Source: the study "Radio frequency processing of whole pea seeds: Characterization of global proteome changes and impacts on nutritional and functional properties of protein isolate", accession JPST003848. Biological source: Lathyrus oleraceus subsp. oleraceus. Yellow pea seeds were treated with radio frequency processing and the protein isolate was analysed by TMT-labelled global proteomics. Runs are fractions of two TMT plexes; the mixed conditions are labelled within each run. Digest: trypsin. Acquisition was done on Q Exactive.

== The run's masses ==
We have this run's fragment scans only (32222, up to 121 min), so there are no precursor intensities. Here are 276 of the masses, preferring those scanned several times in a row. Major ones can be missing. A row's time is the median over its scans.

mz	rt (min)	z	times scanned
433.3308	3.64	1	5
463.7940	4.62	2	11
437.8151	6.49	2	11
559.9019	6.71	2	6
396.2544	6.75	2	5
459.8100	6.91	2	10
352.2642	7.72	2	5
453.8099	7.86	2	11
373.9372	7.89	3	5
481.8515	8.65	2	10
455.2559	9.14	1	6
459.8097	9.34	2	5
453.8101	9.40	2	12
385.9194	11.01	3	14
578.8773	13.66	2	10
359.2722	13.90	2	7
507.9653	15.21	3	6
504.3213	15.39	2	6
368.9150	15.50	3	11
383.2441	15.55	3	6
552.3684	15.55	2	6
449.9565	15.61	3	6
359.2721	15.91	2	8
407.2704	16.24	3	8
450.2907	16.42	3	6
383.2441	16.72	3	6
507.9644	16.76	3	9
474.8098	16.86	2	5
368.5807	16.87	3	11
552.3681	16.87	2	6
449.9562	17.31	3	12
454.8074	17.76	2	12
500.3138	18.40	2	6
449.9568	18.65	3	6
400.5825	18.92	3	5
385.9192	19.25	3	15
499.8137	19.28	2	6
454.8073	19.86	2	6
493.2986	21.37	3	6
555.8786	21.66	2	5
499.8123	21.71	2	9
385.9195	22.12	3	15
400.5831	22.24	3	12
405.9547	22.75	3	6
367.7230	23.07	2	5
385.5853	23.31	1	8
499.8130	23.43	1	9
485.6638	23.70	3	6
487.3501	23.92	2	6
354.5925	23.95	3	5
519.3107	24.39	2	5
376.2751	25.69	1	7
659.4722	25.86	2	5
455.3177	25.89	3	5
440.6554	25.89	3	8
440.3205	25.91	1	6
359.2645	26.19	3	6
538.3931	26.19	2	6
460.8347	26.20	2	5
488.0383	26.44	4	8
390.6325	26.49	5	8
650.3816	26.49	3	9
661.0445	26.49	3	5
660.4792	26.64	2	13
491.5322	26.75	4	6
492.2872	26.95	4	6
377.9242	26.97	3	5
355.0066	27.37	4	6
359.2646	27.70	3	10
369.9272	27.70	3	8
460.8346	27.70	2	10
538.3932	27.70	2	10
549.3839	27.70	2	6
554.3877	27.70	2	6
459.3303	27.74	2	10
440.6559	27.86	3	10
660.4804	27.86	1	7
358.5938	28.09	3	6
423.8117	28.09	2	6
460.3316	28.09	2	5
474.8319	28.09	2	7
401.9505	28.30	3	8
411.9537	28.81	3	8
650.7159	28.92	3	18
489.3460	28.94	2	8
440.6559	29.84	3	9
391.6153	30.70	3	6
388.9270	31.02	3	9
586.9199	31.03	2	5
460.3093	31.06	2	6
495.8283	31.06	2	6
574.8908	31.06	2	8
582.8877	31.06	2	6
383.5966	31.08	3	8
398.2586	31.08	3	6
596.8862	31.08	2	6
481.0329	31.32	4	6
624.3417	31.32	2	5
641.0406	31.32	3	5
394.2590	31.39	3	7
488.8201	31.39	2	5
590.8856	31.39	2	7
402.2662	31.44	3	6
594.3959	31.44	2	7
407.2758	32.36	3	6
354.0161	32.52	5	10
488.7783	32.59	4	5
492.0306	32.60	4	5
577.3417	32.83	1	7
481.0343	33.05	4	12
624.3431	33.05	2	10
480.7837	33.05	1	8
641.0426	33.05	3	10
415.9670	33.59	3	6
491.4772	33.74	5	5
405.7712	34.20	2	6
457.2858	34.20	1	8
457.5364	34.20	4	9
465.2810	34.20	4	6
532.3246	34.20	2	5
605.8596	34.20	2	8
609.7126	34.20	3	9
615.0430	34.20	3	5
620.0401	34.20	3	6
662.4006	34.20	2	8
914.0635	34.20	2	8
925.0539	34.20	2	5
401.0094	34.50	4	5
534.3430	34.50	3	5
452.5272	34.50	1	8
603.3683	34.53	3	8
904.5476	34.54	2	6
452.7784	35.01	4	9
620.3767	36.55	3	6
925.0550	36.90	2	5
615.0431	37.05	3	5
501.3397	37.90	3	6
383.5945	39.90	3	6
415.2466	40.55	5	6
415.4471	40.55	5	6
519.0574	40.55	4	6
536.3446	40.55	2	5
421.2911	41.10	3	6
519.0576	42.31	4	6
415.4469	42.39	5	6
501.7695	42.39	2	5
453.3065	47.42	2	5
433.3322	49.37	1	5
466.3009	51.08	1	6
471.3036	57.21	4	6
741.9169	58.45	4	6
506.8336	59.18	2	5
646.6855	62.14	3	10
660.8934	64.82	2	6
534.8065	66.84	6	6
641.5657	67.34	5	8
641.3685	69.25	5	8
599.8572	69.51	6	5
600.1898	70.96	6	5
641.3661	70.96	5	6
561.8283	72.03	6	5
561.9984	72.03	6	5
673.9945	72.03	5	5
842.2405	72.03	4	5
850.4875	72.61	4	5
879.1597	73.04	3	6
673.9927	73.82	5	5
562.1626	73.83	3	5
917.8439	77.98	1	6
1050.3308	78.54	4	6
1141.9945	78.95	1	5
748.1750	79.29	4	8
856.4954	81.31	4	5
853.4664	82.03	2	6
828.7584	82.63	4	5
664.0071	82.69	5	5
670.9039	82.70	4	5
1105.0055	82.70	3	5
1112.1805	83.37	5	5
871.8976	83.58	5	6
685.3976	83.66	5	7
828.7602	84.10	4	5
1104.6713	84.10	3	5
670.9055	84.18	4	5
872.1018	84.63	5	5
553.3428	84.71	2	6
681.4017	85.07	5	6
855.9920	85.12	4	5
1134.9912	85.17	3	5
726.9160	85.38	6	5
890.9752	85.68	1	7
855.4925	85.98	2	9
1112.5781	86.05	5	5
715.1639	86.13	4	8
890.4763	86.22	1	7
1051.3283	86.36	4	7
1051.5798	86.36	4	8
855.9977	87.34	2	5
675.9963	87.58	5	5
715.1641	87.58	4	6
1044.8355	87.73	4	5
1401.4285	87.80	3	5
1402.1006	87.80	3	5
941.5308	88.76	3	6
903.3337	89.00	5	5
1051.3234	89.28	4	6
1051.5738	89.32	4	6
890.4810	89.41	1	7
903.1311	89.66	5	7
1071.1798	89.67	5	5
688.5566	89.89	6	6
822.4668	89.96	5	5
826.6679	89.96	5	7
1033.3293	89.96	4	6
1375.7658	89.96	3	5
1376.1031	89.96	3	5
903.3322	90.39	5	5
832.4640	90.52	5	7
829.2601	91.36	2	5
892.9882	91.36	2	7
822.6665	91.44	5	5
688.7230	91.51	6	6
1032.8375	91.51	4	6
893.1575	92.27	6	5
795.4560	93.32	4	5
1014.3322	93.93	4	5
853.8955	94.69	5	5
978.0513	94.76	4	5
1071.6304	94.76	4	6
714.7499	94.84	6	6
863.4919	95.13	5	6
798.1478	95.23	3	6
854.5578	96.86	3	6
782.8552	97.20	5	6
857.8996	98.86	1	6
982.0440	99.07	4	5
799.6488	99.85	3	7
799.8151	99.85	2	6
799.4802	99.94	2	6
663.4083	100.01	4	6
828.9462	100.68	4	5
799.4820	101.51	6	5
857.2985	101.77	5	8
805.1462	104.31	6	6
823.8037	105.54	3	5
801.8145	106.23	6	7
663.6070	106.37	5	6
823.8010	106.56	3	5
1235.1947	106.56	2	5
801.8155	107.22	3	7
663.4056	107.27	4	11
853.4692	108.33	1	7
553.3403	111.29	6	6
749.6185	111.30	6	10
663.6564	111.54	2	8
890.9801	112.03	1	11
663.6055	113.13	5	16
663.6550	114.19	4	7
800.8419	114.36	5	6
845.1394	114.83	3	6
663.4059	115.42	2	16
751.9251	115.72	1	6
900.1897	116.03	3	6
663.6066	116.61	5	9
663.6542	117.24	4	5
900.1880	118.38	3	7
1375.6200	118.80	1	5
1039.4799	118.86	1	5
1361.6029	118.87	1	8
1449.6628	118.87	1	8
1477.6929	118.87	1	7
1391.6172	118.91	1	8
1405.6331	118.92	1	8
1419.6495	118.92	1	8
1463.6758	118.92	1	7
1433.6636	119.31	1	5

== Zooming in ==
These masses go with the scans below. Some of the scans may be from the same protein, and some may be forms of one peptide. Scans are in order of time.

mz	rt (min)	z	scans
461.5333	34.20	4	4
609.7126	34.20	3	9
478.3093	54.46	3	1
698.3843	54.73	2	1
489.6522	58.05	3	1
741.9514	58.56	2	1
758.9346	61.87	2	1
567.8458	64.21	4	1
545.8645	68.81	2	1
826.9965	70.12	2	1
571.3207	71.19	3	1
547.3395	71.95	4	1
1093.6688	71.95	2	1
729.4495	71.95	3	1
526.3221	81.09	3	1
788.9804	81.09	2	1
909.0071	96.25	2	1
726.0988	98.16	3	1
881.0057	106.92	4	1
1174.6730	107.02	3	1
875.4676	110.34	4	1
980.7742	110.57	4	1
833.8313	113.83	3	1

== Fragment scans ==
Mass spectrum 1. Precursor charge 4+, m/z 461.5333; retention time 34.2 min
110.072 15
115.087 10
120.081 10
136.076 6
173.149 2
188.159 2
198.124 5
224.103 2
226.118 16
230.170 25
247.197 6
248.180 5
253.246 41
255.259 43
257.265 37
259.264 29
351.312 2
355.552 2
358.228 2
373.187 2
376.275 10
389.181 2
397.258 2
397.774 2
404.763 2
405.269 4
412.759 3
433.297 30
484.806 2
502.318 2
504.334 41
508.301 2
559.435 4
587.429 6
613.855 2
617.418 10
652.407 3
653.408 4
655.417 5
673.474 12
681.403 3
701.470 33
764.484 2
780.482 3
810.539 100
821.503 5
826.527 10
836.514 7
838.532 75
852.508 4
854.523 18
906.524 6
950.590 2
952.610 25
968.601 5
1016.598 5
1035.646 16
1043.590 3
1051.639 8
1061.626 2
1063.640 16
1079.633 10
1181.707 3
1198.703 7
Proposed peptide: [TMT6plex]-K[TMT6plex]NHP[Oxidation]QFLAGK[TMT6plex]
Posterior probability: 40%
Other contenders: [TMT6plex]-K[TMT6plex]NH[Oxidation]PQFLAGK[TMT6plex] (30%)
Source protein: Cupin type-1 domain-containing protein (KIW84_024656, A0A9D5BCZ9), if the peptide is right
Fragment ions (best match):
| m/z | ion |
|---|---|
| 376.28 | y1 +K[TMT6plex] |
| 433.30 | y2 +G |
| 504.33 | y3 +A |
| 617.42 | y4 +L |
| 764.48 | y5 +F |
| 587.43 | b1 +[TMT6plex]-K[TMT6plex] |
| 701.47 | b2 +N |
| 838.53 | b3 +H |
| 1079.63 | b5 +P[Oxidation]Q |
| 613.86 | b6^2 +F |
| 821.50 | b3-17 |
| 1061.63 | b5-18 |
| 559.44 | a1 |
| 673.47 | a2 |
| 810.54 | a3 |
| 1051.64 | a5 |
| 389.18 | int(P[Oxidation]QF) |
| 110.07 | Imm-H |
| 120.08 | Imm-F |
| 230.17 | whole tag |

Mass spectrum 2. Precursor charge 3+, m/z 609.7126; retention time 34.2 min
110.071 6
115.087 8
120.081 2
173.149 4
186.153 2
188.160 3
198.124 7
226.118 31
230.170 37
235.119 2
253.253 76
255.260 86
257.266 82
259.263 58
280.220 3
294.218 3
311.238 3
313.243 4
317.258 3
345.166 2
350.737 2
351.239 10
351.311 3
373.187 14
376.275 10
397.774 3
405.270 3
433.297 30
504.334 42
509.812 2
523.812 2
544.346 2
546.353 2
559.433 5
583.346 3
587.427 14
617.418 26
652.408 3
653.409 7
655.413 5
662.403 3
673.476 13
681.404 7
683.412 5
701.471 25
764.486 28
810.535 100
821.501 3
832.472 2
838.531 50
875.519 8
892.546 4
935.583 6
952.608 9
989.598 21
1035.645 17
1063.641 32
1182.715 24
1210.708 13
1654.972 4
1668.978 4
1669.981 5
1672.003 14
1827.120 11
Proposed peptide: [TMT6plex]-K[TMT6plex]NHPQFLAGK[TMT6plex]
Posterior probability: 99%
Source protein: Cupin type-1 domain-containing protein (KIW84_024656, A0A9D5BCZ9)
Fragment ions:
| m/z | ion |
|---|---|
| 376.28 | y1 +K[TMT6plex] |
| 433.30 | y2 +G |
| 504.33 | y3 +A |
| 617.42 | y4 +L |
| 764.49 | y5 +F |
| 892.55 | y6 +Q |
| 989.60 | y7 +P |
| 587.43 | b1 +[TMT6plex]-K[TMT6plex] |
| 294.22 | b1^2 |
| 701.47 | b2 +N |
| 351.24 | b2^2 |
| 838.53 | b3 +H |
| 935.58 | b4 +P |
| 1063.64 | b5 +Q |
| 1210.71 | b6 +F |
| 662.40 | b7^2 +L |
| 875.52 | y6-17 |
| 821.50 | b3-17 |
| 523.81 | b5-17^2 |
| 559.43 | a1 |
| 673.48 | a2 |
| 810.54 | a3 |
| 1035.65 | a5 |
| 1182.72 | a6 |
| 1827.12 | precursor |
| 198.12 | int(PQ-28) |
| 226.12 | int(PQ) |
| 235.12 | int(HP) |
| 373.19 | int(PQF) |
| 110.07 | Imm-H |
| 120.08 | Imm-F |
| 230.17 | whole tag |

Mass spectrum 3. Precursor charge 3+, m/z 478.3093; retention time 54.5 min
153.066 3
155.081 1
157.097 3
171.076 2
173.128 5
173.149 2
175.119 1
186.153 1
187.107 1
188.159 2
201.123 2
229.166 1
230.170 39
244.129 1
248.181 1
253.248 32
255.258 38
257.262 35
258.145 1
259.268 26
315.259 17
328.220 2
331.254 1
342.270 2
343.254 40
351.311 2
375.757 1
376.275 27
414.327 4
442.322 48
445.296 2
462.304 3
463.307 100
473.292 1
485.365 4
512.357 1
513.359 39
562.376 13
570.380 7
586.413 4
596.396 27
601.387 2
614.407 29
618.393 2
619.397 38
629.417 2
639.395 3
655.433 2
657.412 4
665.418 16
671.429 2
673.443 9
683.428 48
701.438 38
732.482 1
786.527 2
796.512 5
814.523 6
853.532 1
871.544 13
Proposed peptide: [TMT6plex]-IVATSLGVSK[TMT6plex]
Posterior probability: 99%
Source protein: Cupin type-1 domain-containing protein (KIW84_024656, A0A9D5BCZ9)
Fragment ions:
| m/z | ion |
|---|---|
| 376.28 | y1 +K[TMT6plex] |
| 463.31 | y2 +S |
| 562.38 | y3 +V |
| 619.40 | y4 +G |
| 732.48 | y5 +L |
| 343.25 | b1 +[TMT6plex]-I |
| 442.32 | b2 +V |
| 513.36 | b3 +A |
| 614.41 | b4 +T |
| 701.44 | b5 +S |
| 814.52 | b6 +L |
| 871.54 | b7 +G |
| 445.30 | y2-18 |
| 601.39 | y4-18 |
| 596.40 | b4-18 |
| 683.43 | b5-18 |
| 796.51 | b6-18 |
| 853.53 | b7-18 |
| 315.26 | a1 |
| 414.33 | a2 |
| 485.37 | a3 |
| 586.41 | a4 |
| 673.44 | a5 |
| 786.53 | a6 |
| 157.10 | int(GV) |
| 173.13 | int(SL-28) |
| 187.11 | int(VS) |
| 201.12 | int(SL) |
| 244.13 | int(GVS) |
| 258.15 | int(SLG) |
| 230.17 | whole tag |

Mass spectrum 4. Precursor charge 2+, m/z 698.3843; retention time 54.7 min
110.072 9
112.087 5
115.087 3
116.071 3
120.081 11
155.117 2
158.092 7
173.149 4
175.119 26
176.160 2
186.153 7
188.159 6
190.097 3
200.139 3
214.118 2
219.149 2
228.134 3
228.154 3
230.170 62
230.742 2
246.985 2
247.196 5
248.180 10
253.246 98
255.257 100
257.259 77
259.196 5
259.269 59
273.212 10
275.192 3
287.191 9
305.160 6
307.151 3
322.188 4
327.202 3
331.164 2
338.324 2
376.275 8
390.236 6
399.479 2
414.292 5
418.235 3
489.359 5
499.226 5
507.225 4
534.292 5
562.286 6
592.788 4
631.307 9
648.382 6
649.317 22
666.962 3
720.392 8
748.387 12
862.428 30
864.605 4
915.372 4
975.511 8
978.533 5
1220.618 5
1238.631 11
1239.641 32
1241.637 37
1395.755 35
Proposed peptide: [TMT6plex]-GMGSSVNLVFR
Posterior probability: 99%
Source protein: Glutathione reductase, cytosolic (Q43621)
Fragment ions:
| m/z | ion |
|---|---|
| 175.12 | y1 +R |
| 322.19 | y2 +F |
| 648.38 | y5 +NLV |
| 978.53 | y9 |
| 287.19 | b1 +[TMT6plex]-G |
| 418.24 | b2 +M |
| 562.29 | b4 +GS |
| 649.32 | b5 +S |
| 748.39 | b6 +V |
| 862.43 | b7 +N |
| 975.51 | b8 +L |
| 158.09 | y1-17 |
| 305.16 | y2-17 |
| 631.31 | b5-18 |
| 259.20 | a1 |
| 390.24 | a2 |
| 534.29 | a4 |
| 720.39 | a6 |
| 1395.76 | precursor |
| 327.20 | int(VNL) |
| 331.16 | int(GSSV) |
| 112.09 | Imm-R-17 |
| 120.08 | Imm-F |
| 230.17 | whole tag |

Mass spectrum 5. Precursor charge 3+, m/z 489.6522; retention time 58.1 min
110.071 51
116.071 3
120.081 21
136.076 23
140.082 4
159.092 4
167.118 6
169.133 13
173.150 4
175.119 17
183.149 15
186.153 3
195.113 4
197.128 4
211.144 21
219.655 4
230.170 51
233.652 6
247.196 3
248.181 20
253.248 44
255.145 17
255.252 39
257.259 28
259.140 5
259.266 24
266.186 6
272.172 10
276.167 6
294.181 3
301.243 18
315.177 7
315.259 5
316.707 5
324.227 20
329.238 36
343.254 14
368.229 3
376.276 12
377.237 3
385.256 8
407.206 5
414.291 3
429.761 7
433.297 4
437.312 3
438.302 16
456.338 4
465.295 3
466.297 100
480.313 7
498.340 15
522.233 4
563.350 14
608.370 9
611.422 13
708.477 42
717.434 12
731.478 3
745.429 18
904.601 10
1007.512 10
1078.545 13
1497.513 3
Proposed peptide: [TMT6plex]-VHPPVPLLLPR
Posterior probability: 99%
Source protein: Cytochrome P450 (KIW84_044693, A0A9D5AT98)
Fragment ions:
| m/z | ion |
|---|---|
| 175.12 | y1 +R |
| 272.17 | y2 +P |
| 385.26 | y3 +L |
| 498.34 | y4 +L |
| 611.42 | y5 +L |
| 708.48 | y6 +P |
| 904.60 | y8 +PV |
| 329.24 | b1 +[TMT6plex]-V |
| 466.30 | b2 +H |
| 233.65 | b2^2 |
| 563.35 | b3 +P |
| 255.15 | y2-17 |
| 368.23 | y3-17 |
| 301.24 | a1 |
| 438.30 | a2 |
| 167.12 | int(PP-28) |
| 169.13 | int(PV-28) |
| 183.15 | int(PL-28) |
| 195.11 | int(PP) |
| 197.13 | int(PV) |
| 211.14 | int(PL) |
| 294.18 | int(PPV) |
| 324.23 | int(PLL) |
| 437.31 | int(PLLL) |
| 110.07 | Imm-H |
| 230.17 | whole tag |

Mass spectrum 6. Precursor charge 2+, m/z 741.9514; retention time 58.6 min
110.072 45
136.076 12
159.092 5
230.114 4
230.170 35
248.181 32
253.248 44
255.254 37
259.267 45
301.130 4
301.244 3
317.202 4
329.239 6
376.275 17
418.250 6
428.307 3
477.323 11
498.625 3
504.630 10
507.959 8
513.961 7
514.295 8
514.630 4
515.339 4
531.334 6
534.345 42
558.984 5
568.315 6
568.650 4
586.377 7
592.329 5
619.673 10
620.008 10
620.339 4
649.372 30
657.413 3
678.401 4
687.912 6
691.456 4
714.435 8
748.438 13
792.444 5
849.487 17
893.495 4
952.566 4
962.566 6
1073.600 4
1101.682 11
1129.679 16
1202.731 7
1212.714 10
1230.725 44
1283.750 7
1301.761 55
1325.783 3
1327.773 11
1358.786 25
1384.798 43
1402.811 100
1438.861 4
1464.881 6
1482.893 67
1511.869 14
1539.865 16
Proposed peptide: [TMT6plex]-STLFNTLTK[TMT6plex]
Posterior probability: 90%
Source protein: Obg-like ATPase 1 (KIW84_014590, A0A9D5BN33)
Fragment ions:
| m/z | ion |
|---|---|
| 376.28 | y1 +K[TMT6plex] |
| 477.32 | y2 +T |
| 691.46 | y4 +TL |
| 952.57 | y6 +FN |
| 317.20 | b1 +[TMT6plex]-S |
| 418.25 | b2 +T |
| 531.33 | b3 +L |
| 678.40 | b4 +F |
| 792.44 | b5 +N |
| 893.50 | b6 +T |
| 1482.89 | precursor |
| 230.17 | whole tag |

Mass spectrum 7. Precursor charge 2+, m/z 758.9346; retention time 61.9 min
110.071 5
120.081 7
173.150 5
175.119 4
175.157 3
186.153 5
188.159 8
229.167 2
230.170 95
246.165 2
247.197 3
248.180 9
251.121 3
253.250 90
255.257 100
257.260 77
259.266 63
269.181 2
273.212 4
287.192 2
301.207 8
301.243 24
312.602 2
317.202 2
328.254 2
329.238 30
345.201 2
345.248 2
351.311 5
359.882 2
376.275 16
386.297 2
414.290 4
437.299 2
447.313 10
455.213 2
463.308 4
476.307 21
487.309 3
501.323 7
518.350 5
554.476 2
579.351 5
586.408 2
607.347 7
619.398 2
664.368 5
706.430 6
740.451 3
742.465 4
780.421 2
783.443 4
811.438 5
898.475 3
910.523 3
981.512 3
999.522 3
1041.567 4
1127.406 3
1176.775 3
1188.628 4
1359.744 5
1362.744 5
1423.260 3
Proposed peptide: [TMT6plex]-VFMGFSTAAK[TMT6plex]
Posterior probability: 99%
Source protein: Cupin type-1 domain-containing protein (KIW84_024656, A0A9D5BCZ9)
Fragment ions:
| m/z | ion |
|---|---|
| 376.28 | y1 +K[TMT6plex] |
| 447.31 | y2 +A |
| 518.35 | y3 +A |
| 619.40 | y4 +T |
| 706.43 | y5 +S |
| 910.52 | y7 +GF |
| 1041.57 | y8 +M |
| 1188.63 | y9 +F |
| 329.24 | b1 +[TMT6plex]-V |
| 476.31 | b2 +F |
| 607.35 | b3 +M |
| 664.37 | b4 +G |
| 811.44 | b5 +F |
| 898.48 | b6 +S |
| 999.52 | b7 +T |
| 501.32 | y3-17 |
| 981.51 | b7-18 |
| 301.24 | a1 |
| 579.35 | a3 |
| 783.44 | a5 |
| 120.08 | Imm-F |
| 230.17 | whole tag |

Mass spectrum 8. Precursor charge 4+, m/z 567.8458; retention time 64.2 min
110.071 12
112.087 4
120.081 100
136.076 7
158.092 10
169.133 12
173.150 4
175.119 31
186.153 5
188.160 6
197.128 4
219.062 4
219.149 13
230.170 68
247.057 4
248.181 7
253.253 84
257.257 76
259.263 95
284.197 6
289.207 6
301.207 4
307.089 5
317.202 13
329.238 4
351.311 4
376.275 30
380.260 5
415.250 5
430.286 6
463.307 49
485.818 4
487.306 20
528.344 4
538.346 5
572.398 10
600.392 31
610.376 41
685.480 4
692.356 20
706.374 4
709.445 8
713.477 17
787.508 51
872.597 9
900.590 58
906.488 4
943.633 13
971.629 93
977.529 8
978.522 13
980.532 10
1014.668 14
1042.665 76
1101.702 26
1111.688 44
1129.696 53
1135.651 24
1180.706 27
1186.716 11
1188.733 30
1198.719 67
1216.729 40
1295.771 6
Proposed peptide: [TMT6plex]-AK[TMT6plex]ELAASSPVFVFSK[TMT6plex]
Posterior probability: 99%
Source protein: Glutaredoxin (KIW84_053388, A0A9D5AG68)
Fragment ions:
| m/z | ion |
|---|---|
| 376.28 | y1 +K[TMT6plex] |
| 463.31 | y2 +S |
| 610.38 | y3 +F |
| 709.45 | y4 +V |
| 301.21 | b1 +[TMT6plex]-A |
| 787.51 | b3 +K[TMT6plex]E |
| 900.59 | b4 +L |
| 971.63 | b5 +A |
| 1042.67 | b6 +A |
| 1129.70 | b7 +S |
| 1216.73 | b8 +S |
| 1111.69 | b7-18 |
| 1198.72 | b8-18 |
| 1295.77 | b9-18 |
| 872.60 | a4 |
| 943.63 | a5 |
| 1014.67 | a6 |
| 1101.70 | a7 |
| 1188.73 | a8 |
| 169.13 | int(PV-28) |
| 197.13 | int(PV) |
| 487.31 | int(K[TMT6plex]E) |
| 600.39 | int(K[TMT6plex]EL) |
| 120.08 | Imm-F |
| 230.17 | whole tag |

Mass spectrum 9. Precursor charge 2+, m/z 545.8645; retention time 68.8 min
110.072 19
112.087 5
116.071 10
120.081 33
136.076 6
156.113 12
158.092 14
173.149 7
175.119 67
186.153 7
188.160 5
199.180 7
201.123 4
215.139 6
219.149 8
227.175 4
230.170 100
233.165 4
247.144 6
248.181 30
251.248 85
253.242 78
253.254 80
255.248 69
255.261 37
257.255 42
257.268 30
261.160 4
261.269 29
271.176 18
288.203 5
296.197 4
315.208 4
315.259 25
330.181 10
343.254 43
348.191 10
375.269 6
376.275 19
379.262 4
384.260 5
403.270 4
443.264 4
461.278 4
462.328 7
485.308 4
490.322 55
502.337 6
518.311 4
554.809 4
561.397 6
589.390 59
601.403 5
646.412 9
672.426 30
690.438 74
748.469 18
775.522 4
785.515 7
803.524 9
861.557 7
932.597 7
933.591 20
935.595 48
Proposed peptide: [TMT6plex]-LFVTLIR
Posterior probability: 99%
Source protein: GST C-terminal domain-containing protein (KIW84_073358, A0A9D4ZX85)
Fragment ions:
| m/z | ion |
|---|---|
| 175.12 | y1 +R |
| 288.20 | y2 +I |
| 502.34 | y4 +TL |
| 601.40 | y5 +V |
| 748.47 | y6 +F |
| 343.25 | b1 +[TMT6plex]-L |
| 490.32 | b2 +F |
| 589.39 | b3 +V |
| 690.44 | b4 +T |
| 803.52 | b5 +L |
| 158.09 | y1-17 |
| 271.18 | y2-17 |
| 384.26 | y3-17 |
| 485.31 | y4-17 |
| 672.43 | b4-18 |
| 785.52 | b5-18 |
| 315.26 | a1 |
| 462.33 | a2 |
| 561.40 | a3 |
| 775.52 | a5 |
| 330.18 | int(FVT-18) |
| 348.19 | int(FVT) |
| 461.28 | int(FVTL) |
| 112.09 | Imm-R-17 |
| 120.08 | Imm-F |
| 230.17 | whole tag |

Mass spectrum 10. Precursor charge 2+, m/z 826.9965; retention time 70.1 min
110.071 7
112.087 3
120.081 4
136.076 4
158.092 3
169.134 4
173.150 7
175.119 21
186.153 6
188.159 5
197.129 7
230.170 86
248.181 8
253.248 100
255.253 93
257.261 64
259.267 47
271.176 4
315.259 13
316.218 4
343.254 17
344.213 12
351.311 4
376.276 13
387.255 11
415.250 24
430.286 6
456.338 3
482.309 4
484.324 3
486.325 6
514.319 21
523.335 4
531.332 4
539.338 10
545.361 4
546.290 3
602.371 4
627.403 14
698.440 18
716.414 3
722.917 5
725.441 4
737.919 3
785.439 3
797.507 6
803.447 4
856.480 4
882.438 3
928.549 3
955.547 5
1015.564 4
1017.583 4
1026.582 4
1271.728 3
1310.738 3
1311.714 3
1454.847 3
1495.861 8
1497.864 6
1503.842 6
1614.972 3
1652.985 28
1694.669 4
Proposed peptide: [TMT6plex]-NAVLAVMSVYK[TMT6plex]
Posterior probability: 99%
Source protein: Coatomer subunit beta (KIW84_076892, A0A9D4VXQ5)
Fragment ions:
| m/z | ion |
|---|---|
| 376.28 | y1 +K[TMT6plex] |
| 539.34 | y2 +Y |
| 725.44 | y4 +SV |
| 856.48 | y5 +M |
| 955.55 | y6 +V |
| 1026.58 | y7 +A |
| 344.21 | b1 +[TMT6plex]-N |
| 415.25 | b2 +A |
| 514.32 | b3 +V |
| 627.40 | b4 +L |
| 698.44 | b5 +A |
| 797.51 | b6 +V |
| 928.55 | b7 +M |
| 316.22 | a1 |
| 387.26 | a2 |
| 486.33 | a3 |
| 1652.99 | precursor |
| 136.08 | Imm-Y |
| 230.17 | whole tag |

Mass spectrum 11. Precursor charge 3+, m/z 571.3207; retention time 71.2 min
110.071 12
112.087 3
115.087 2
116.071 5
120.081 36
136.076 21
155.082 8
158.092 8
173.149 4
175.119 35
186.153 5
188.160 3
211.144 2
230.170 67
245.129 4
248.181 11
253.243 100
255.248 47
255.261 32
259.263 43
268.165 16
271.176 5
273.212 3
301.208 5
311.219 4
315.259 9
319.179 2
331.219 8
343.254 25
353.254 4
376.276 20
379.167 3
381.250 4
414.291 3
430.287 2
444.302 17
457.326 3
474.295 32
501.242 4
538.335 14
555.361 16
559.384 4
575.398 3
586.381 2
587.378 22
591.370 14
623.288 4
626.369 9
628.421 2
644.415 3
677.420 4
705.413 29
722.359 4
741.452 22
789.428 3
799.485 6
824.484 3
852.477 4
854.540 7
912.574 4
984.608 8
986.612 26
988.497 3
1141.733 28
Proposed peptide: [TMT6plex]-TLFNFAYSYK[TMT6plex]
Posterior probability: 95%
Source protein: Long-chain-fatty-acid--CoA ligase (KIW84_025425, A0A9D5BD63)
Fragment ions:
| m/z | ion |
|---|---|
| 376.28 | y1 +K[TMT6plex] |
| 626.37 | y3 +SY |
| 789.43 | y4 +Y |
| 331.22 | b1 +[TMT6plex]-T |
| 444.30 | b2 +L |
| 591.37 | b3 +F |
| 705.41 | b4 +N |
| 852.48 | b5 +F |
| 677.42 | a4 |
| 824.48 | a5 |
| 120.08 | Imm-F |
| 136.08 | Imm-Y |
| 230.17 | whole tag |

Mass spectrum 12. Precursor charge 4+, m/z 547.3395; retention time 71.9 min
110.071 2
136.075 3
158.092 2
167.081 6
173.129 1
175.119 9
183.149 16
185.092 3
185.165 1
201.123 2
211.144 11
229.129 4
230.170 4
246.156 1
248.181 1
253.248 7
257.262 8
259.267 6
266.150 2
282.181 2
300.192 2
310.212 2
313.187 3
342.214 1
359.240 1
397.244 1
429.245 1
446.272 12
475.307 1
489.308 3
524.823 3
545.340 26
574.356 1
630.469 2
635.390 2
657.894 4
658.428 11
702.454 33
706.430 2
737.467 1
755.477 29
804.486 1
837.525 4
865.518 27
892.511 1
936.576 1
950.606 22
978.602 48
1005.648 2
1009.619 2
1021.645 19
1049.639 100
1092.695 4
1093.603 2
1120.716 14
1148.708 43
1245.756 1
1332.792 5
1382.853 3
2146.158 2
Proposed peptide: [TMT6plex]-K[TMT6plex]DYLAVPSVPLVSLAR
Posterior probability: 99%
Source protein: Ferritin-1, chloroplastic (P19975)
Fragment ions:
| m/z | ion |
|---|---|
| 175.12 | y1 +R |
| 246.16 | y2 +A |
| 359.24 | y3 +L |
| 446.27 | y4 +S |
| 545.34 | y5 +V |
| 658.43 | y6 +L |
| 755.48 | y7 +P |
| 702.45 | b2 +[TMT6plex]-K[TMT6plex]D |
| 865.52 | b3 +Y |
| 978.60 | b4 +L |
| 1049.64 | b5 +A |
| 1148.71 | b6 +V |
| 1245.76 | b7 +P |
| 1332.79 | b8 +S |
| 158.09 | y1-17 |
| 229.13 | y2-17 |
| 342.21 | y3-17 |
| 429.25 | y4-17 |
| 737.47 | y7-18 |
| 657.89 | b8-18^2 |
| 837.53 | a3 |
| 950.61 | a4 |
| 1021.65 | a5 |
| 1120.72 | a6 |
| 167.08 | int(PS-18) |
| 173.13 | int(SL-28) |
| 183.15 | int(PL-28) |
| 185.09 | int(PS) |
| 201.12 | int(SL) |
| 211.14 | int(PL) |
| 282.18 | int(LVS-18) |
| 300.19 | int(LVS) |
| 310.21 | int(VPL) |
| 397.24 | int(SVPL) |
| 136.08 | Imm-Y |
| 230.17 | whole tag |

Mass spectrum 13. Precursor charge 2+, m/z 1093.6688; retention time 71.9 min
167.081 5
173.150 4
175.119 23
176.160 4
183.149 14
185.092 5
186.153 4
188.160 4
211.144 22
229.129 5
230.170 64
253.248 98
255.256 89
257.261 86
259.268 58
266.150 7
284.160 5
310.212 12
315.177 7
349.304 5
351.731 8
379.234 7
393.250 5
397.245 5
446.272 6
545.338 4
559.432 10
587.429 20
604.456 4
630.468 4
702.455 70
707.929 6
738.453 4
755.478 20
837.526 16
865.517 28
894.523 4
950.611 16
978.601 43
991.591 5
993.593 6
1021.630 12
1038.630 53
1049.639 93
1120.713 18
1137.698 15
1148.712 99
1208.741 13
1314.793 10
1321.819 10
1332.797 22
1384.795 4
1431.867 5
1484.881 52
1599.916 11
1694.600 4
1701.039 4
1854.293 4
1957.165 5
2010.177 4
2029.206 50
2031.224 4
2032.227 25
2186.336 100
The same neutral mass as scan 12, in a different charge state and at about the same time. Shared peaks include scan 12's b4, b5, b6, b8, y1, y4, y5 and y7.
Proposed peptide: [TMT6plex]-K[TMT6plex]DYLAVPSVPLVSLAR
Posterior probability: 99%
Source protein: Ferritin-1, chloroplastic (P19975)
Fragment ions:
| m/z | ion |
|---|---|
| 175.12 | y1 +R |
| 446.27 | y4 +SLA |
| 545.34 | y5 +V |
| 755.48 | y7 +PL |
| 1038.63 | y10 +PSV |
| 1137.70 | y11 +V |
| 1208.74 | y12 +A |
| 1321.82 | y13 +L |
| 1484.88 | y14 +Y |
| 1599.92 | y15 +D |
| 587.43 | b1 +[TMT6plex]-K[TMT6plex] |
| 702.46 | b2 +D |
| 865.52 | b3 +Y |
| 978.60 | b4 +L |
| 1049.64 | b5 +A |
| 1148.71 | b6 +V |
| 1332.80 | b8 +PS |
| 1431.87 | b9 +V |
| 229.13 | y2-17 |
| 738.45 | y7-17 |
| 1314.79 | b8-18 |
| 559.43 | a1 |
| 837.53 | a3 |
| 950.61 | a4 |
| 1120.71 | a6 |
| 2186.34 | precursor |
| 167.08 | int(PS-18) |
| 183.15 | int(PL-28) |
| 185.09 | int(PS) |
| 211.14 | int(PL) |
| 266.15 | int(VPS-18) |
| 284.16 | int(VPS) |
| 310.21 | int(VPL) |
| 397.25 | int(SVPL) |
| 230.17 | whole tag |

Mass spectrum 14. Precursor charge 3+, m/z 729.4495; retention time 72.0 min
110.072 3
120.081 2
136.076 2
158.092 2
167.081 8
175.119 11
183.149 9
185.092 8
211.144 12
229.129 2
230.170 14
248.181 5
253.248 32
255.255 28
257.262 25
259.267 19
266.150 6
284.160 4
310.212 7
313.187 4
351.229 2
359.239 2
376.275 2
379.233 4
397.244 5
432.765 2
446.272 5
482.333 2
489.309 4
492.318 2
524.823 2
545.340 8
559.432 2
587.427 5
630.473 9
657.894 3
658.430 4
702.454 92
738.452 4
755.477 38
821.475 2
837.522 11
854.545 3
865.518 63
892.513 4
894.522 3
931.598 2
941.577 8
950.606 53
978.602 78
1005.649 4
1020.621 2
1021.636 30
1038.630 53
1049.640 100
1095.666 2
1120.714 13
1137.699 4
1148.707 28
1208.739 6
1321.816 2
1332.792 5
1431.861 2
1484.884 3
The same neutral mass as scan 12, in a different charge state and at about the same time. The peaks in common include scan 12's b6, b8, y1, y3, y4, y5, y6 and y7.
Proposed peptide: [TMT6plex]-K[TMT6plex]DYLAVPSVPLVSLAR
Posterior probability: 99%
Source protein: Ferritin-1, chloroplastic (P19975)
Fragment ions:
| m/z | ion |
|---|---|
| 175.12 | y1 +R |
| 359.24 | y3 +LA |
| 446.27 | y4 +S |
| 545.34 | y5 +V |
| 658.43 | y6 +L |
| 755.48 | y7 +P |
| 854.55 | y8 +V |
| 941.58 | y9 +S |
| 1038.63 | y10 +P |
| 1137.70 | y11 +V |
| 1208.74 | y12 +A |
| 1321.82 | y13 +L |
| 1484.88 | y14 +Y |
| 587.43 | b1 +[TMT6plex]-K[TMT6plex] |
| 702.45 | b2 +D |
| 865.52 | b3 +Y |
| 978.60 | b4 +L |
| 1049.64 | b5 +A |
| 1148.71 | b6 +V |
| 1332.79 | b8 +PS |
| 1431.86 | b9 +V |
| 158.09 | y1-17 |
| 229.13 | y2-17 |
| 738.45 | y7-17 |
| 1020.62 | y10-18 |
| 657.89 | b8-18^2 |
| 559.43 | a1 |
| 837.52 | a3 |
| 950.61 | a4 |
| 1120.71 | a6 |
| 167.08 | int(PS-18) |
| 183.15 | int(PL-28) |
| 185.09 | int(PS) |
| 211.14 | int(PL) |
| 266.15 | int(VPS-18) |
| 284.16 | int(VPS) |
| 310.21 | int(VPL) |
| 397.24 | int(SVPL) |
| 136.08 | Imm-Y |
| 230.17 | whole tag |

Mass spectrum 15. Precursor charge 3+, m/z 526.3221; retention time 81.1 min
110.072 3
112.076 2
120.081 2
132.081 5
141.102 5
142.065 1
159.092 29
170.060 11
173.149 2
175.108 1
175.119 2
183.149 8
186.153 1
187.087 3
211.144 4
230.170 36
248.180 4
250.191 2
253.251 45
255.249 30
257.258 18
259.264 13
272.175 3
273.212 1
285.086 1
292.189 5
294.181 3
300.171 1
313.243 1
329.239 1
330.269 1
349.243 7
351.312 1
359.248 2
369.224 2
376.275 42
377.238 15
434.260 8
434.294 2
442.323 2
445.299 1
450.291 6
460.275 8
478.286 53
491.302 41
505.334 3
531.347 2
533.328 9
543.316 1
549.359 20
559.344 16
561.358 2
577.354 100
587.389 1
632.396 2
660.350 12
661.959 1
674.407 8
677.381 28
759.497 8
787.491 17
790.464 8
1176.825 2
Proposed peptide: [TMT6plex]-FTVPILWDK[TMT6plex]
Posterior probability: 99%
Source protein: GST C-terminal domain-containing protein (KIW84_073358, A0A9D4ZX85)
Fragment ions:
| m/z | ion |
|---|---|
| 376.28 | y1 +K[TMT6plex] |
| 491.30 | y2 +D |
| 677.38 | y3 +W |
| 790.46 | y4 +L |
| 377.24 | b1 +[TMT6plex]-F |
| 478.29 | b2 +T |
| 577.35 | b3 +V |
| 674.41 | b4 +P |
| 787.49 | b5 +I |
| 359.25 | y1-17 |
| 660.35 | y3-17 |
| 460.28 | b2-18 |
| 559.34 | b3-18 |
| 349.24 | a1 |
| 450.29 | a2 |
| 549.36 | a3 |
| 759.50 | a5 |
| 183.15 | int(PI-28) |
| 211.14 | int(PI) |
| 272.18 | int(LW-28) |
| 300.17 | int(LW) |
| 120.08 | Imm-F |
| 159.09 | Imm-W |
| 230.17 | whole tag |

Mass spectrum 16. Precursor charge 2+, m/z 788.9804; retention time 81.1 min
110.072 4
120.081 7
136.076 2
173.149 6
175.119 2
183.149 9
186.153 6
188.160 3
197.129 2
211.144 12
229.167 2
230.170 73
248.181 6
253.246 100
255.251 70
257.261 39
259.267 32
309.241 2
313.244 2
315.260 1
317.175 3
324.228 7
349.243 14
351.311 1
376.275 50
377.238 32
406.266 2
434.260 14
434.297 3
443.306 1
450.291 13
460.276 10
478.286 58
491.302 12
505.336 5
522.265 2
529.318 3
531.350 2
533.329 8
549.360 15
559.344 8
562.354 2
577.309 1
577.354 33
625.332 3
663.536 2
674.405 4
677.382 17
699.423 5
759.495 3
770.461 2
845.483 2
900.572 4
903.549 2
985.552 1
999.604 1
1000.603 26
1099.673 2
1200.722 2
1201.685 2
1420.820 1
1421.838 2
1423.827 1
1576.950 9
Same neutral mass as scan 15, at another charge and at about the same time. The peaks in common include that scan's b1, b2, b3, b4, y1, y2 and y3.
Proposed peptide: [TMT6plex]-FTVPILWDK[TMT6plex]
Posterior probability: 99%
Source protein: GST C-terminal domain-containing protein (KIW84_073358, A0A9D4ZX85)
Fragment ions:
| m/z | ion |
|---|---|
| 376.28 | y1 +K[TMT6plex] |
| 491.30 | y2 +D |
| 677.38 | y3 +W |
| 903.55 | y5 +IL |
| 1000.60 | y6 +P |
| 1099.67 | y7 +V |
| 1200.72 | y8 +T |
| 377.24 | b1 +[TMT6plex]-F |
| 478.29 | b2 +T |
| 577.35 | b3 +V |
| 674.41 | b4 +P |
| 900.57 | b6 +IL |
| 1201.69 | b8 +WD |
| 460.28 | b2-18 |
| 559.34 | b3-18 |
| 349.24 | a1 |
| 450.29 | a2 |
| 549.36 | a3 |
| 1576.95 | precursor |
| 183.15 | int(PI-28) |
| 197.13 | int(VP) |
| 211.14 | int(PI) |
| 324.23 | int(PIL) |
| 625.33 | int(PILWD) |
| 120.08 | Imm-F |
| 230.17 | whole tag |

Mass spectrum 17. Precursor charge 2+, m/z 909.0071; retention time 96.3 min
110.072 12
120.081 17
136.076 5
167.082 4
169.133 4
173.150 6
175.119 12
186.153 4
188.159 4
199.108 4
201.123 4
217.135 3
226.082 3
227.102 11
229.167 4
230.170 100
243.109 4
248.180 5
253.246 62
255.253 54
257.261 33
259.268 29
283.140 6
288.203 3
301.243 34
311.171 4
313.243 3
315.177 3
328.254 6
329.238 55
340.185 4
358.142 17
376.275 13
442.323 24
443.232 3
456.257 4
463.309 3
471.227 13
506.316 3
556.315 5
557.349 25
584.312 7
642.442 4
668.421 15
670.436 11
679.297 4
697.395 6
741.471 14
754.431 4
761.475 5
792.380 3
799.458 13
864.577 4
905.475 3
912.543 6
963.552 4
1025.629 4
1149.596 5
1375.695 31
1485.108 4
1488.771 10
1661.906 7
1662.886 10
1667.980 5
Proposed peptide: [+229.1629]-VLPEMILIC[+45.9877]QNLR
Posterior probability: 90%
Source protein: Coatomer subunit beta (KIW84_076892, A0A9D4VXQ5)
Fragment ions:
| m/z | ion |
|---|---|
| 175.12 | y1 +R |
| 288.20 | y2 +L |
| 679.30 | y5 +C[+45.9877]QN |
| 792.38 | y6 +I |
| 905.48 | y7 +L |
| 1149.60 | y9 +MI |
| 1375.70 | y11 +PE |
| 1488.77 | y12 +L |
| 329.24 | b1 +[+229.1629]-V |
| 442.32 | b2 +L |
| 668.42 | b4 +PE |
| 799.46 | b5 +M |
| 912.54 | b6 +I |
| 1025.63 | b7 +L |
| 301.24 | a1 |
| 340.19 | int(LPE) |
| 358.14 | int(PEM) |
| 471.23 | int(LPEM) |
| 584.31 | int(PEMIL) |
| 697.40 | int(PEMILI) |
| 230.17 | whole tag |

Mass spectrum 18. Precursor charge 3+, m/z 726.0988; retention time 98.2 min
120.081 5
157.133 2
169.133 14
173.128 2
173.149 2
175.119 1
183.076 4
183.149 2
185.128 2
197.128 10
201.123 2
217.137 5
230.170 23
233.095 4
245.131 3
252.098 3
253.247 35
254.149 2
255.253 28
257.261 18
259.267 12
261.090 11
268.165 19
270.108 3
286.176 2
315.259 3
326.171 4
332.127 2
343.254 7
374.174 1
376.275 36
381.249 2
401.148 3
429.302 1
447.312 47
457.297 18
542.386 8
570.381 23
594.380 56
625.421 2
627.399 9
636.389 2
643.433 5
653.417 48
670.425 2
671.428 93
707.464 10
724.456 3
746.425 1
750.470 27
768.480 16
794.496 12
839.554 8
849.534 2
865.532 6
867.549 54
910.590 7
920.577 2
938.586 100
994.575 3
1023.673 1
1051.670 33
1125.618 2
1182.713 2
Proposed peptide: [TMT6plex]-LNLTPVALMEASLFAK[TMT6plex]
Posterior probability: 99%
Source protein: Glutathione reductase, cytosolic (Q43621)
Fragment ions:
| m/z | ion |
|---|---|
| 376.28 | y1 +K[TMT6plex] |
| 447.31 | y2 +A |
| 594.38 | y3 +F |
| 707.46 | y4 +L |
| 794.50 | y5 +S |
| 865.53 | y6 +A |
| 994.58 | y7 +E |
| 1125.62 | y8 +M |
| 343.25 | b1 +[TMT6plex]-L |
| 457.30 | b2 +N |
| 570.38 | b3 +L |
| 671.43 | b4 +T |
| 768.48 | b5 +P |
| 867.55 | b6 +V |
| 938.59 | b7 +A |
| 1051.67 | b8 +L |
| 1182.71 | b9 +M |
| 653.42 | b4-18 |
| 750.47 | b5-18 |
| 849.53 | b6-18 |
| 920.58 | b7-18 |
| 315.26 | a1 |
| 429.30 | a2 |
| 542.39 | a3 |
| 643.43 | a4 |
| 839.55 | a6 |
| 910.59 | a7 |
| 1023.67 | a8 |
| 157.13 | int(AL-28) |
| 169.13 | int(PV-28) |
| 173.13 | int(SL-28) |
| 185.13 | int(AL) |
| 197.13 | int(PV) |
| 201.12 | int(SL) |
| 217.14 | int(LM-28) |
| 233.10 | int(ME-28) |
| 245.13 | int(LM) |
| 261.09 | int(ME) |
| 268.17 | int(PVA) |
| 332.13 | int(MEA) |
| 374.17 | int(LME) |
| 381.25 | int(PVAL) |
| 120.08 | Imm-F |
| 230.17 | whole tag |

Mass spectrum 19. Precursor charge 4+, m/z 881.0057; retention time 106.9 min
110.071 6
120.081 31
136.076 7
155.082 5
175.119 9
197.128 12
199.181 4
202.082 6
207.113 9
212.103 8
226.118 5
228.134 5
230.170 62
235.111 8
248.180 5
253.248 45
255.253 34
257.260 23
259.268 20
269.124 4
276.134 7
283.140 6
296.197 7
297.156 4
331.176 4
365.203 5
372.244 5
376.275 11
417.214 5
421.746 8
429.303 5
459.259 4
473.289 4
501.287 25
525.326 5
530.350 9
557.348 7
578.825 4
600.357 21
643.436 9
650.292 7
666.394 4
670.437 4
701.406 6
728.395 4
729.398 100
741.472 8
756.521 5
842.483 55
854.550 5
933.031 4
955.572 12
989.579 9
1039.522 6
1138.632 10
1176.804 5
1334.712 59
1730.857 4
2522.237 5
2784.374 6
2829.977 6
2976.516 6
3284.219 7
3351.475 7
Proposed peptide: [TMT6plex]-AAEVEILNSFQLLTAK[TMT6plex]PVVYLINMTER
Posterior probability: 90%
Source protein: Obg-like ATPase 1 (KIW84_014590, A0A9D5BN33)
Fragment ions:
| m/z | ion |
|---|---|
| 175.12 | y1 +R |
| 650.29 | y5 |
| 1039.52 | y8 +YLI |
| 1334.71 | y11 +PVV |
| 372.24 | b2 +[TMT6plex]-AA |
| 501.29 | b3 +E |
| 600.36 | b4 +V |
| 729.40 | b5 +E |
| 842.48 | b6 +I |
| 955.57 | b7 +L |
| 1138.63 | b9-18 |
| 473.29 | a3 |
| 701.41 | a5 |
| 197.13 | int(PV) |
| 202.08 | int(NS) |
| 228.13 | int(LN) |
| 276.13 | int(FQ) |
| 296.20 | int(PVV) |
| 429.30 | int(AK[TMT6plex]) |
| 459.26 | int(PVVY) |
| 530.35 | int(TAK[TMT6plex]) |
| 643.44 | int(LTAK[TMT6plex]) |
| 120.08 | Imm-F |
| 136.08 | Imm-Y |
| 230.17 | whole tag |

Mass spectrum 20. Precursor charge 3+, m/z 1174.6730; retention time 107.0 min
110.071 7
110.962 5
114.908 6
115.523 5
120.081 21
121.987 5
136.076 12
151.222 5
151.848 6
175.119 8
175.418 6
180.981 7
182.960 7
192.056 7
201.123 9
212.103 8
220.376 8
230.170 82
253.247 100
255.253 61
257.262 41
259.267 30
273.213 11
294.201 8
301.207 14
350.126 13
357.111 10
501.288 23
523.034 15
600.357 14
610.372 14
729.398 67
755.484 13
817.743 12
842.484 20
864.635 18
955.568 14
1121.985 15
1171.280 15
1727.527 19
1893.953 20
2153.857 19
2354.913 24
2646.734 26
Proposed peptide: [TMT6plex]-AAEVEILNSFQLLTAK[TMT6plex]PVVYLINMTER selected as M+1
Posterior probability: 85%
Source protein: Obg-like ATPase 1 (KIW84_014590, A0A9D5BN33)
Fragment ions:
| m/z | ion |
|---|---|
| 175.12 | y1 +R |
| 301.21 | b1 +[TMT6plex]-A |
| 501.29 | b3 +AE |
| 600.36 | b4 +V |
| 729.40 | b5 +E |
| 842.48 | b6 +I |
| 955.57 | b7 +L |
| 273.21 | a1 |
| 120.08 | Imm-F |
| 136.08 | Imm-Y |
| 230.17 | whole tag |

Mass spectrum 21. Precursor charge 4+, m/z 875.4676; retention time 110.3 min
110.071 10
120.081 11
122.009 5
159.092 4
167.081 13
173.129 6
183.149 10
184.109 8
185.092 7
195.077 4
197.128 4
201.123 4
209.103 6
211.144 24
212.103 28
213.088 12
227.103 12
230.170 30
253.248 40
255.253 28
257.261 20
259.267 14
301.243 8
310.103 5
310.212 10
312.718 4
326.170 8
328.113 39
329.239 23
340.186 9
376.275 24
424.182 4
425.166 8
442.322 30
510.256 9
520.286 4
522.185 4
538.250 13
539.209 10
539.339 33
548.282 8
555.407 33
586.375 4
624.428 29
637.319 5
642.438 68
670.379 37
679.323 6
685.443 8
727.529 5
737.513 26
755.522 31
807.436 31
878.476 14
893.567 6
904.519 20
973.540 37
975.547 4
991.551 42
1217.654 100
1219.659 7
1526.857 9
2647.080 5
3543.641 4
Proposed peptide: [+229.1629]-VLLSIC[+45.9877]SLLTDPNPDDPLVPEIAHMYK[+229.1629] selected as M+1
Posterior probability: 75%
Other contenders: [+229.1629]-VLLSIC[+45.9877]SLLTDPN[+0.9840]PDDPLVPEIAHMYK[+229.1629] (15%)
Source protein: Ubiquitin-conjugating enzyme E2 28 (KIW84_054218, A0A9D5AI16)
Fragment ions (best match):
| m/z | ion |
|---|---|
| 376.28 | y1 +K[+229.1629] |
| 539.34 | y2 +Y |
| 670.38 | y3 +M |
| 807.44 | y4 +H |
| 878.48 | y5 +A |
| 1217.65 | y8 +PEI |
| 1526.86 | y11 +PLV |
| 329.24 | b1 +[+229.1629]-V |
| 442.32 | b2 +L |
| 555.41 | b3 +L |
| 642.44 | b4 +S |
| 755.52 | b5 +I |
| 904.52 | b6 +C[+45.9877] |
| 991.55 | b7 +S |
| 624.43 | b4-18 |
| 737.51 | b5-18 |
| 973.54 | b7-18 |
| 301.24 | a1 |
| 727.53 | a5 |
| 173.13 | int(LS-28) |
| 183.15 | int(PL-28) |
| 184.11 | int(PN-28) |
| 185.09 | int(DP-28) |
| 197.13 | int(VP) |
| 201.12 | int(LS) |
| 209.10 | int(AH) |
| 211.14 | int(PL) |
| 212.10 | int(PN) |
| 213.09 | int(DP) |
| 227.10 | int(PE) |
| 310.21 | int(PLV) |
| 326.17 | int(DPL) |
| 328.11 | int(PDD) |
| 340.19 | int(PEI) |
| 424.18 | int(DPNP) |
| 425.17 | int(PDDP) |
| 538.25 | int(PDDPL) |
| 539.21 | int(PNPDD) |
| 548.28 | int(PEIAH) |
| 637.32 | int(PDDPLV) |
| 679.32 | int(PEIAHM) |
| 110.07 | Imm-H |
| 230.17 | whole tag |

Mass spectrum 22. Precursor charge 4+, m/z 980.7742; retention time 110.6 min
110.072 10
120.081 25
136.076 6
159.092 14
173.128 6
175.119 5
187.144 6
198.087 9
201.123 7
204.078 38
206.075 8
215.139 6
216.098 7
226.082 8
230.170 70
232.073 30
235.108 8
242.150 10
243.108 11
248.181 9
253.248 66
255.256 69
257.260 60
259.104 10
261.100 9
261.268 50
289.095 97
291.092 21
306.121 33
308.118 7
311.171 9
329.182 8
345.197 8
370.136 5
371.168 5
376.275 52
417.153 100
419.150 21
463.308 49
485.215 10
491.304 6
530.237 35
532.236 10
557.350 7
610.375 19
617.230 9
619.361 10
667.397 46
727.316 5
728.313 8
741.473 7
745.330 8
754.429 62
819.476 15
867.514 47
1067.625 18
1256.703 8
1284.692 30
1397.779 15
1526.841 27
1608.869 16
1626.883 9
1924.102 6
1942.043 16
Proposed peptide: [TMT6plex]-DLRPGQLGSMIQTLSNWLSTSENMLVSIQDK[TMT6plex]
Posterior probability: 90%
Source protein: COP9 signalosome complex subunit 7 (KIW84_033278, A0A9D4XY34)
Fragment ions:
| m/z | ion |
|---|---|
| 376.28 | y1 +K[TMT6plex] |
| 491.30 | y2 +D |
| 619.36 | y3 +Q |
| 819.48 | y5 +SI |
| 345.20 | b1 +[TMT6plex]-D |
| 1284.69 | b10 |
| 1397.78 | b11 +I |
| 1626.88 | b13 +QT |
| 1608.87 | b13-18 |
| 1256.70 | a10 |
| 159.09 | Imm-W |
| 230.17 | whole tag |

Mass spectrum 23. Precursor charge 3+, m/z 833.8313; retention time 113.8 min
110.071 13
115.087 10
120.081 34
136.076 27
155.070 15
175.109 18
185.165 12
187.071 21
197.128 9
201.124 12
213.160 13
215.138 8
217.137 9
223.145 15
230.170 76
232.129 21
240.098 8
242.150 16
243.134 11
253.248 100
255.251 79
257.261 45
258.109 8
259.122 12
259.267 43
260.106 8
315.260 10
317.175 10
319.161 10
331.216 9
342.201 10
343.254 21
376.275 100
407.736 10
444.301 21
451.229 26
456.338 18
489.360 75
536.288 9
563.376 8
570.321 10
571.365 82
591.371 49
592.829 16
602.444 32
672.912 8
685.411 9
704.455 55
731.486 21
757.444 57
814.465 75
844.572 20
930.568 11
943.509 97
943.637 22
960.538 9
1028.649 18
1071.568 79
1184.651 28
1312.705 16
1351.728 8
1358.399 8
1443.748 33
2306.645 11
Proposed peptide: [TMT6plex]-IIDWGEQLQMIVLELIK[TMT6plex]
Posterior probability: 99%
Source protein: Coatomer subunit beta (KIW84_076892, A0A9D4VXQ5)
Fragment ions:
| m/z | ion |
|---|---|
| 376.28 | y1 +K[TMT6plex] |
| 489.36 | y2 +I |
| 602.44 | y3 +L |
| 731.49 | y4 +E |
| 844.57 | y5 +L |
| 943.64 | y6 +V |
| 343.25 | b1 +[TMT6plex]-I |
| 456.34 | b2 +I |
| 571.37 | b3 +D |
| 757.44 | b4 +W |
| 814.47 | b5 +G |
| 943.51 | b6 +E |
| 1071.57 | b7 +Q |
| 1184.65 | b8 +L |
| 1312.71 | b9 +Q |
| 1443.75 | b10 +M |
| 315.26 | a1 |
| 185.17 | int(IV-28) |
| 187.07 | int(GE) |
| 213.16 | int(IV) |
| 215.14 | int(LE-28) |
| 240.10 | int(EQ-18) |
| 242.15 | int(QL) |
| 243.13 | int(LE) |
| 258.11 | int(EQ) |
| 260.11 | int(QM) |
| 342.20 | int(VLE) |
| 230.17 | whole tag |

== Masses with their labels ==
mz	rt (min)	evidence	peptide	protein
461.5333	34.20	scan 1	[TMT6plex]-K[TMT6plex]NHP[Oxidation]QFLAGK[TMT6plex] (only a guess)	Cupin type-1 domain-containing protein (A0A9D5BCZ9), if the peptide is right
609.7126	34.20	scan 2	[TMT6plex]-K[TMT6plex]NHPQFLAGK[TMT6plex]	Cupin type-1 domain-containing protein (A0A9D5BCZ9)
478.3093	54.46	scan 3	[TMT6plex]-IVATSLGVSK[TMT6plex]	Cupin type-1 domain-containing protein (A0A9D5BCZ9)
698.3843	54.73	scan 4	[TMT6plex]-GMGSSVNLVFR	Glutathione reductase, cytosolic (Q43621)
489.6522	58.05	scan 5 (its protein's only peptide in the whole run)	[TMT6plex]-VHPPVPLLLPR	Cytochrome P450 (A0A9D5AT98) (rests on one peptide)
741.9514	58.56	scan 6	[TMT6plex]-STLFNTLTK[TMT6plex]	Obg-like ATPase 1 (A0A9D5BN33)
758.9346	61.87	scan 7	[TMT6plex]-VFMGFSTAAK[TMT6plex]	Cupin type-1 domain-containing protein (A0A9D5BCZ9)
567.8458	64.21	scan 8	[TMT6plex]-AK[TMT6plex]ELAASSPVFVFSK[TMT6plex]	Glutaredoxin (A0A9D5AG68)
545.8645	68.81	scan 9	[TMT6plex]-LFVTLIR	GST C-terminal domain-containing protein (A0A9D4ZX85)
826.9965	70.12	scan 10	[TMT6plex]-NAVLAVMSVYK[TMT6plex]	Coatomer subunit beta (A0A9D4VXQ5)
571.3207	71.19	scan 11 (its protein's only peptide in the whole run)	[TMT6plex]-TLFNFAYSYK[TMT6plex]	Long-chain-fatty-acid--CoA ligase (A0A9D5BD63) (rests on one peptide)
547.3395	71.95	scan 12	[TMT6plex]-K[TMT6plex]DYLAVPSVPLVSLAR	Ferritin-1, chloroplastic (P19975)
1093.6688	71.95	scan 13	[TMT6plex]-K[TMT6plex]DYLAVPSVPLVSLAR	Ferritin-1, chloroplastic (P19975)
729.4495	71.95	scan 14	[TMT6plex]-K[TMT6plex]DYLAVPSVPLVSLAR	Ferritin-1, chloroplastic (P19975)
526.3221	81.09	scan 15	[TMT6plex]-FTVPILWDK[TMT6plex]	GST C-terminal domain-containing protein (A0A9D4ZX85)
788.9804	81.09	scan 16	[TMT6plex]-FTVPILWDK[TMT6plex]	GST C-terminal domain-containing protein (A0A9D4ZX85)
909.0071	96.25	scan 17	[+229.1629]-VLPEMILIC[+45.9877]QNLR	Coatomer subunit beta (A0A9D4VXQ5)
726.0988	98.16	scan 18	[TMT6plex]-LNLTPVALMEASLFAK[TMT6plex]	Glutathione reductase, cytosolic (Q43621)
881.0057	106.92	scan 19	[TMT6plex]-AAEVEILNSFQLLTAK[TMT6plex]PVVYLINMTER	Obg-like ATPase 1 (A0A9D5BN33)
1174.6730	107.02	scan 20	[TMT6plex]-AAEVEILNSFQLLTAK[TMT6plex]PVVYLINMTER selected as M+1	Obg-like ATPase 1 (A0A9D5BN33)
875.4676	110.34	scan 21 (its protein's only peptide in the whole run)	[+229.1629]-VLLSIC[+45.9877]SLLTDPNPDDPLVPEIAHMYK[+229.1629] selected as M+1 (uncertain)	Ubiquitin-conjugating enzyme E2 28 (A0A9D5AI16) (rests on one peptide)
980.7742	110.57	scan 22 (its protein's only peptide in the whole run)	[TMT6plex]-DLRPGQLGSMIQTLSNWLSTSENMLVSIQDK[TMT6plex]	COP9 signalosome complex subunit 7 (A0A9D4XY34) (rests on one peptide)
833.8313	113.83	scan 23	[TMT6plex]-IIDWGEQLQMIVLELIK[TMT6plex]	Coatomer subunit beta (A0A9D4VXQ5)

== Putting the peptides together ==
- Scans 2, 3 and 7: 3 peptides of Cupin type-1 domain-containing protein (KIW84_024656, A0A9D5BCZ9). These scans cover residues 355-374 and 385-394 of its 822 residues. Scan 1 may belong here too.
- Scans 4 and 18: 2 peptides of Glutathione reductase, cytosolic (Q43621). These scans cover residues 223-233 and 342-357 of its 498 residues.
- Scans 6, 19 and 20: 2 peptides of Obg-like ATPase 1 (KIW84_014590, A0A9D5BN33). These scans cover residues 38-46 and 208-234 of its 394 residues.
- Scans 9, 15 and 16: 2 peptides of GST C-terminal domain-containing protein (KIW84_073358, A0A9D4ZX85). These scans cover residues 158-166 and 270-276 of its 356 residues.
- Scans 10, 17 and 23: 3 peptides of Coatomer subunit beta (KIW84_076892, A0A9D4VXQ5). These scans cover residues 90-102, 150-160 and 214-230 of its 950 residues.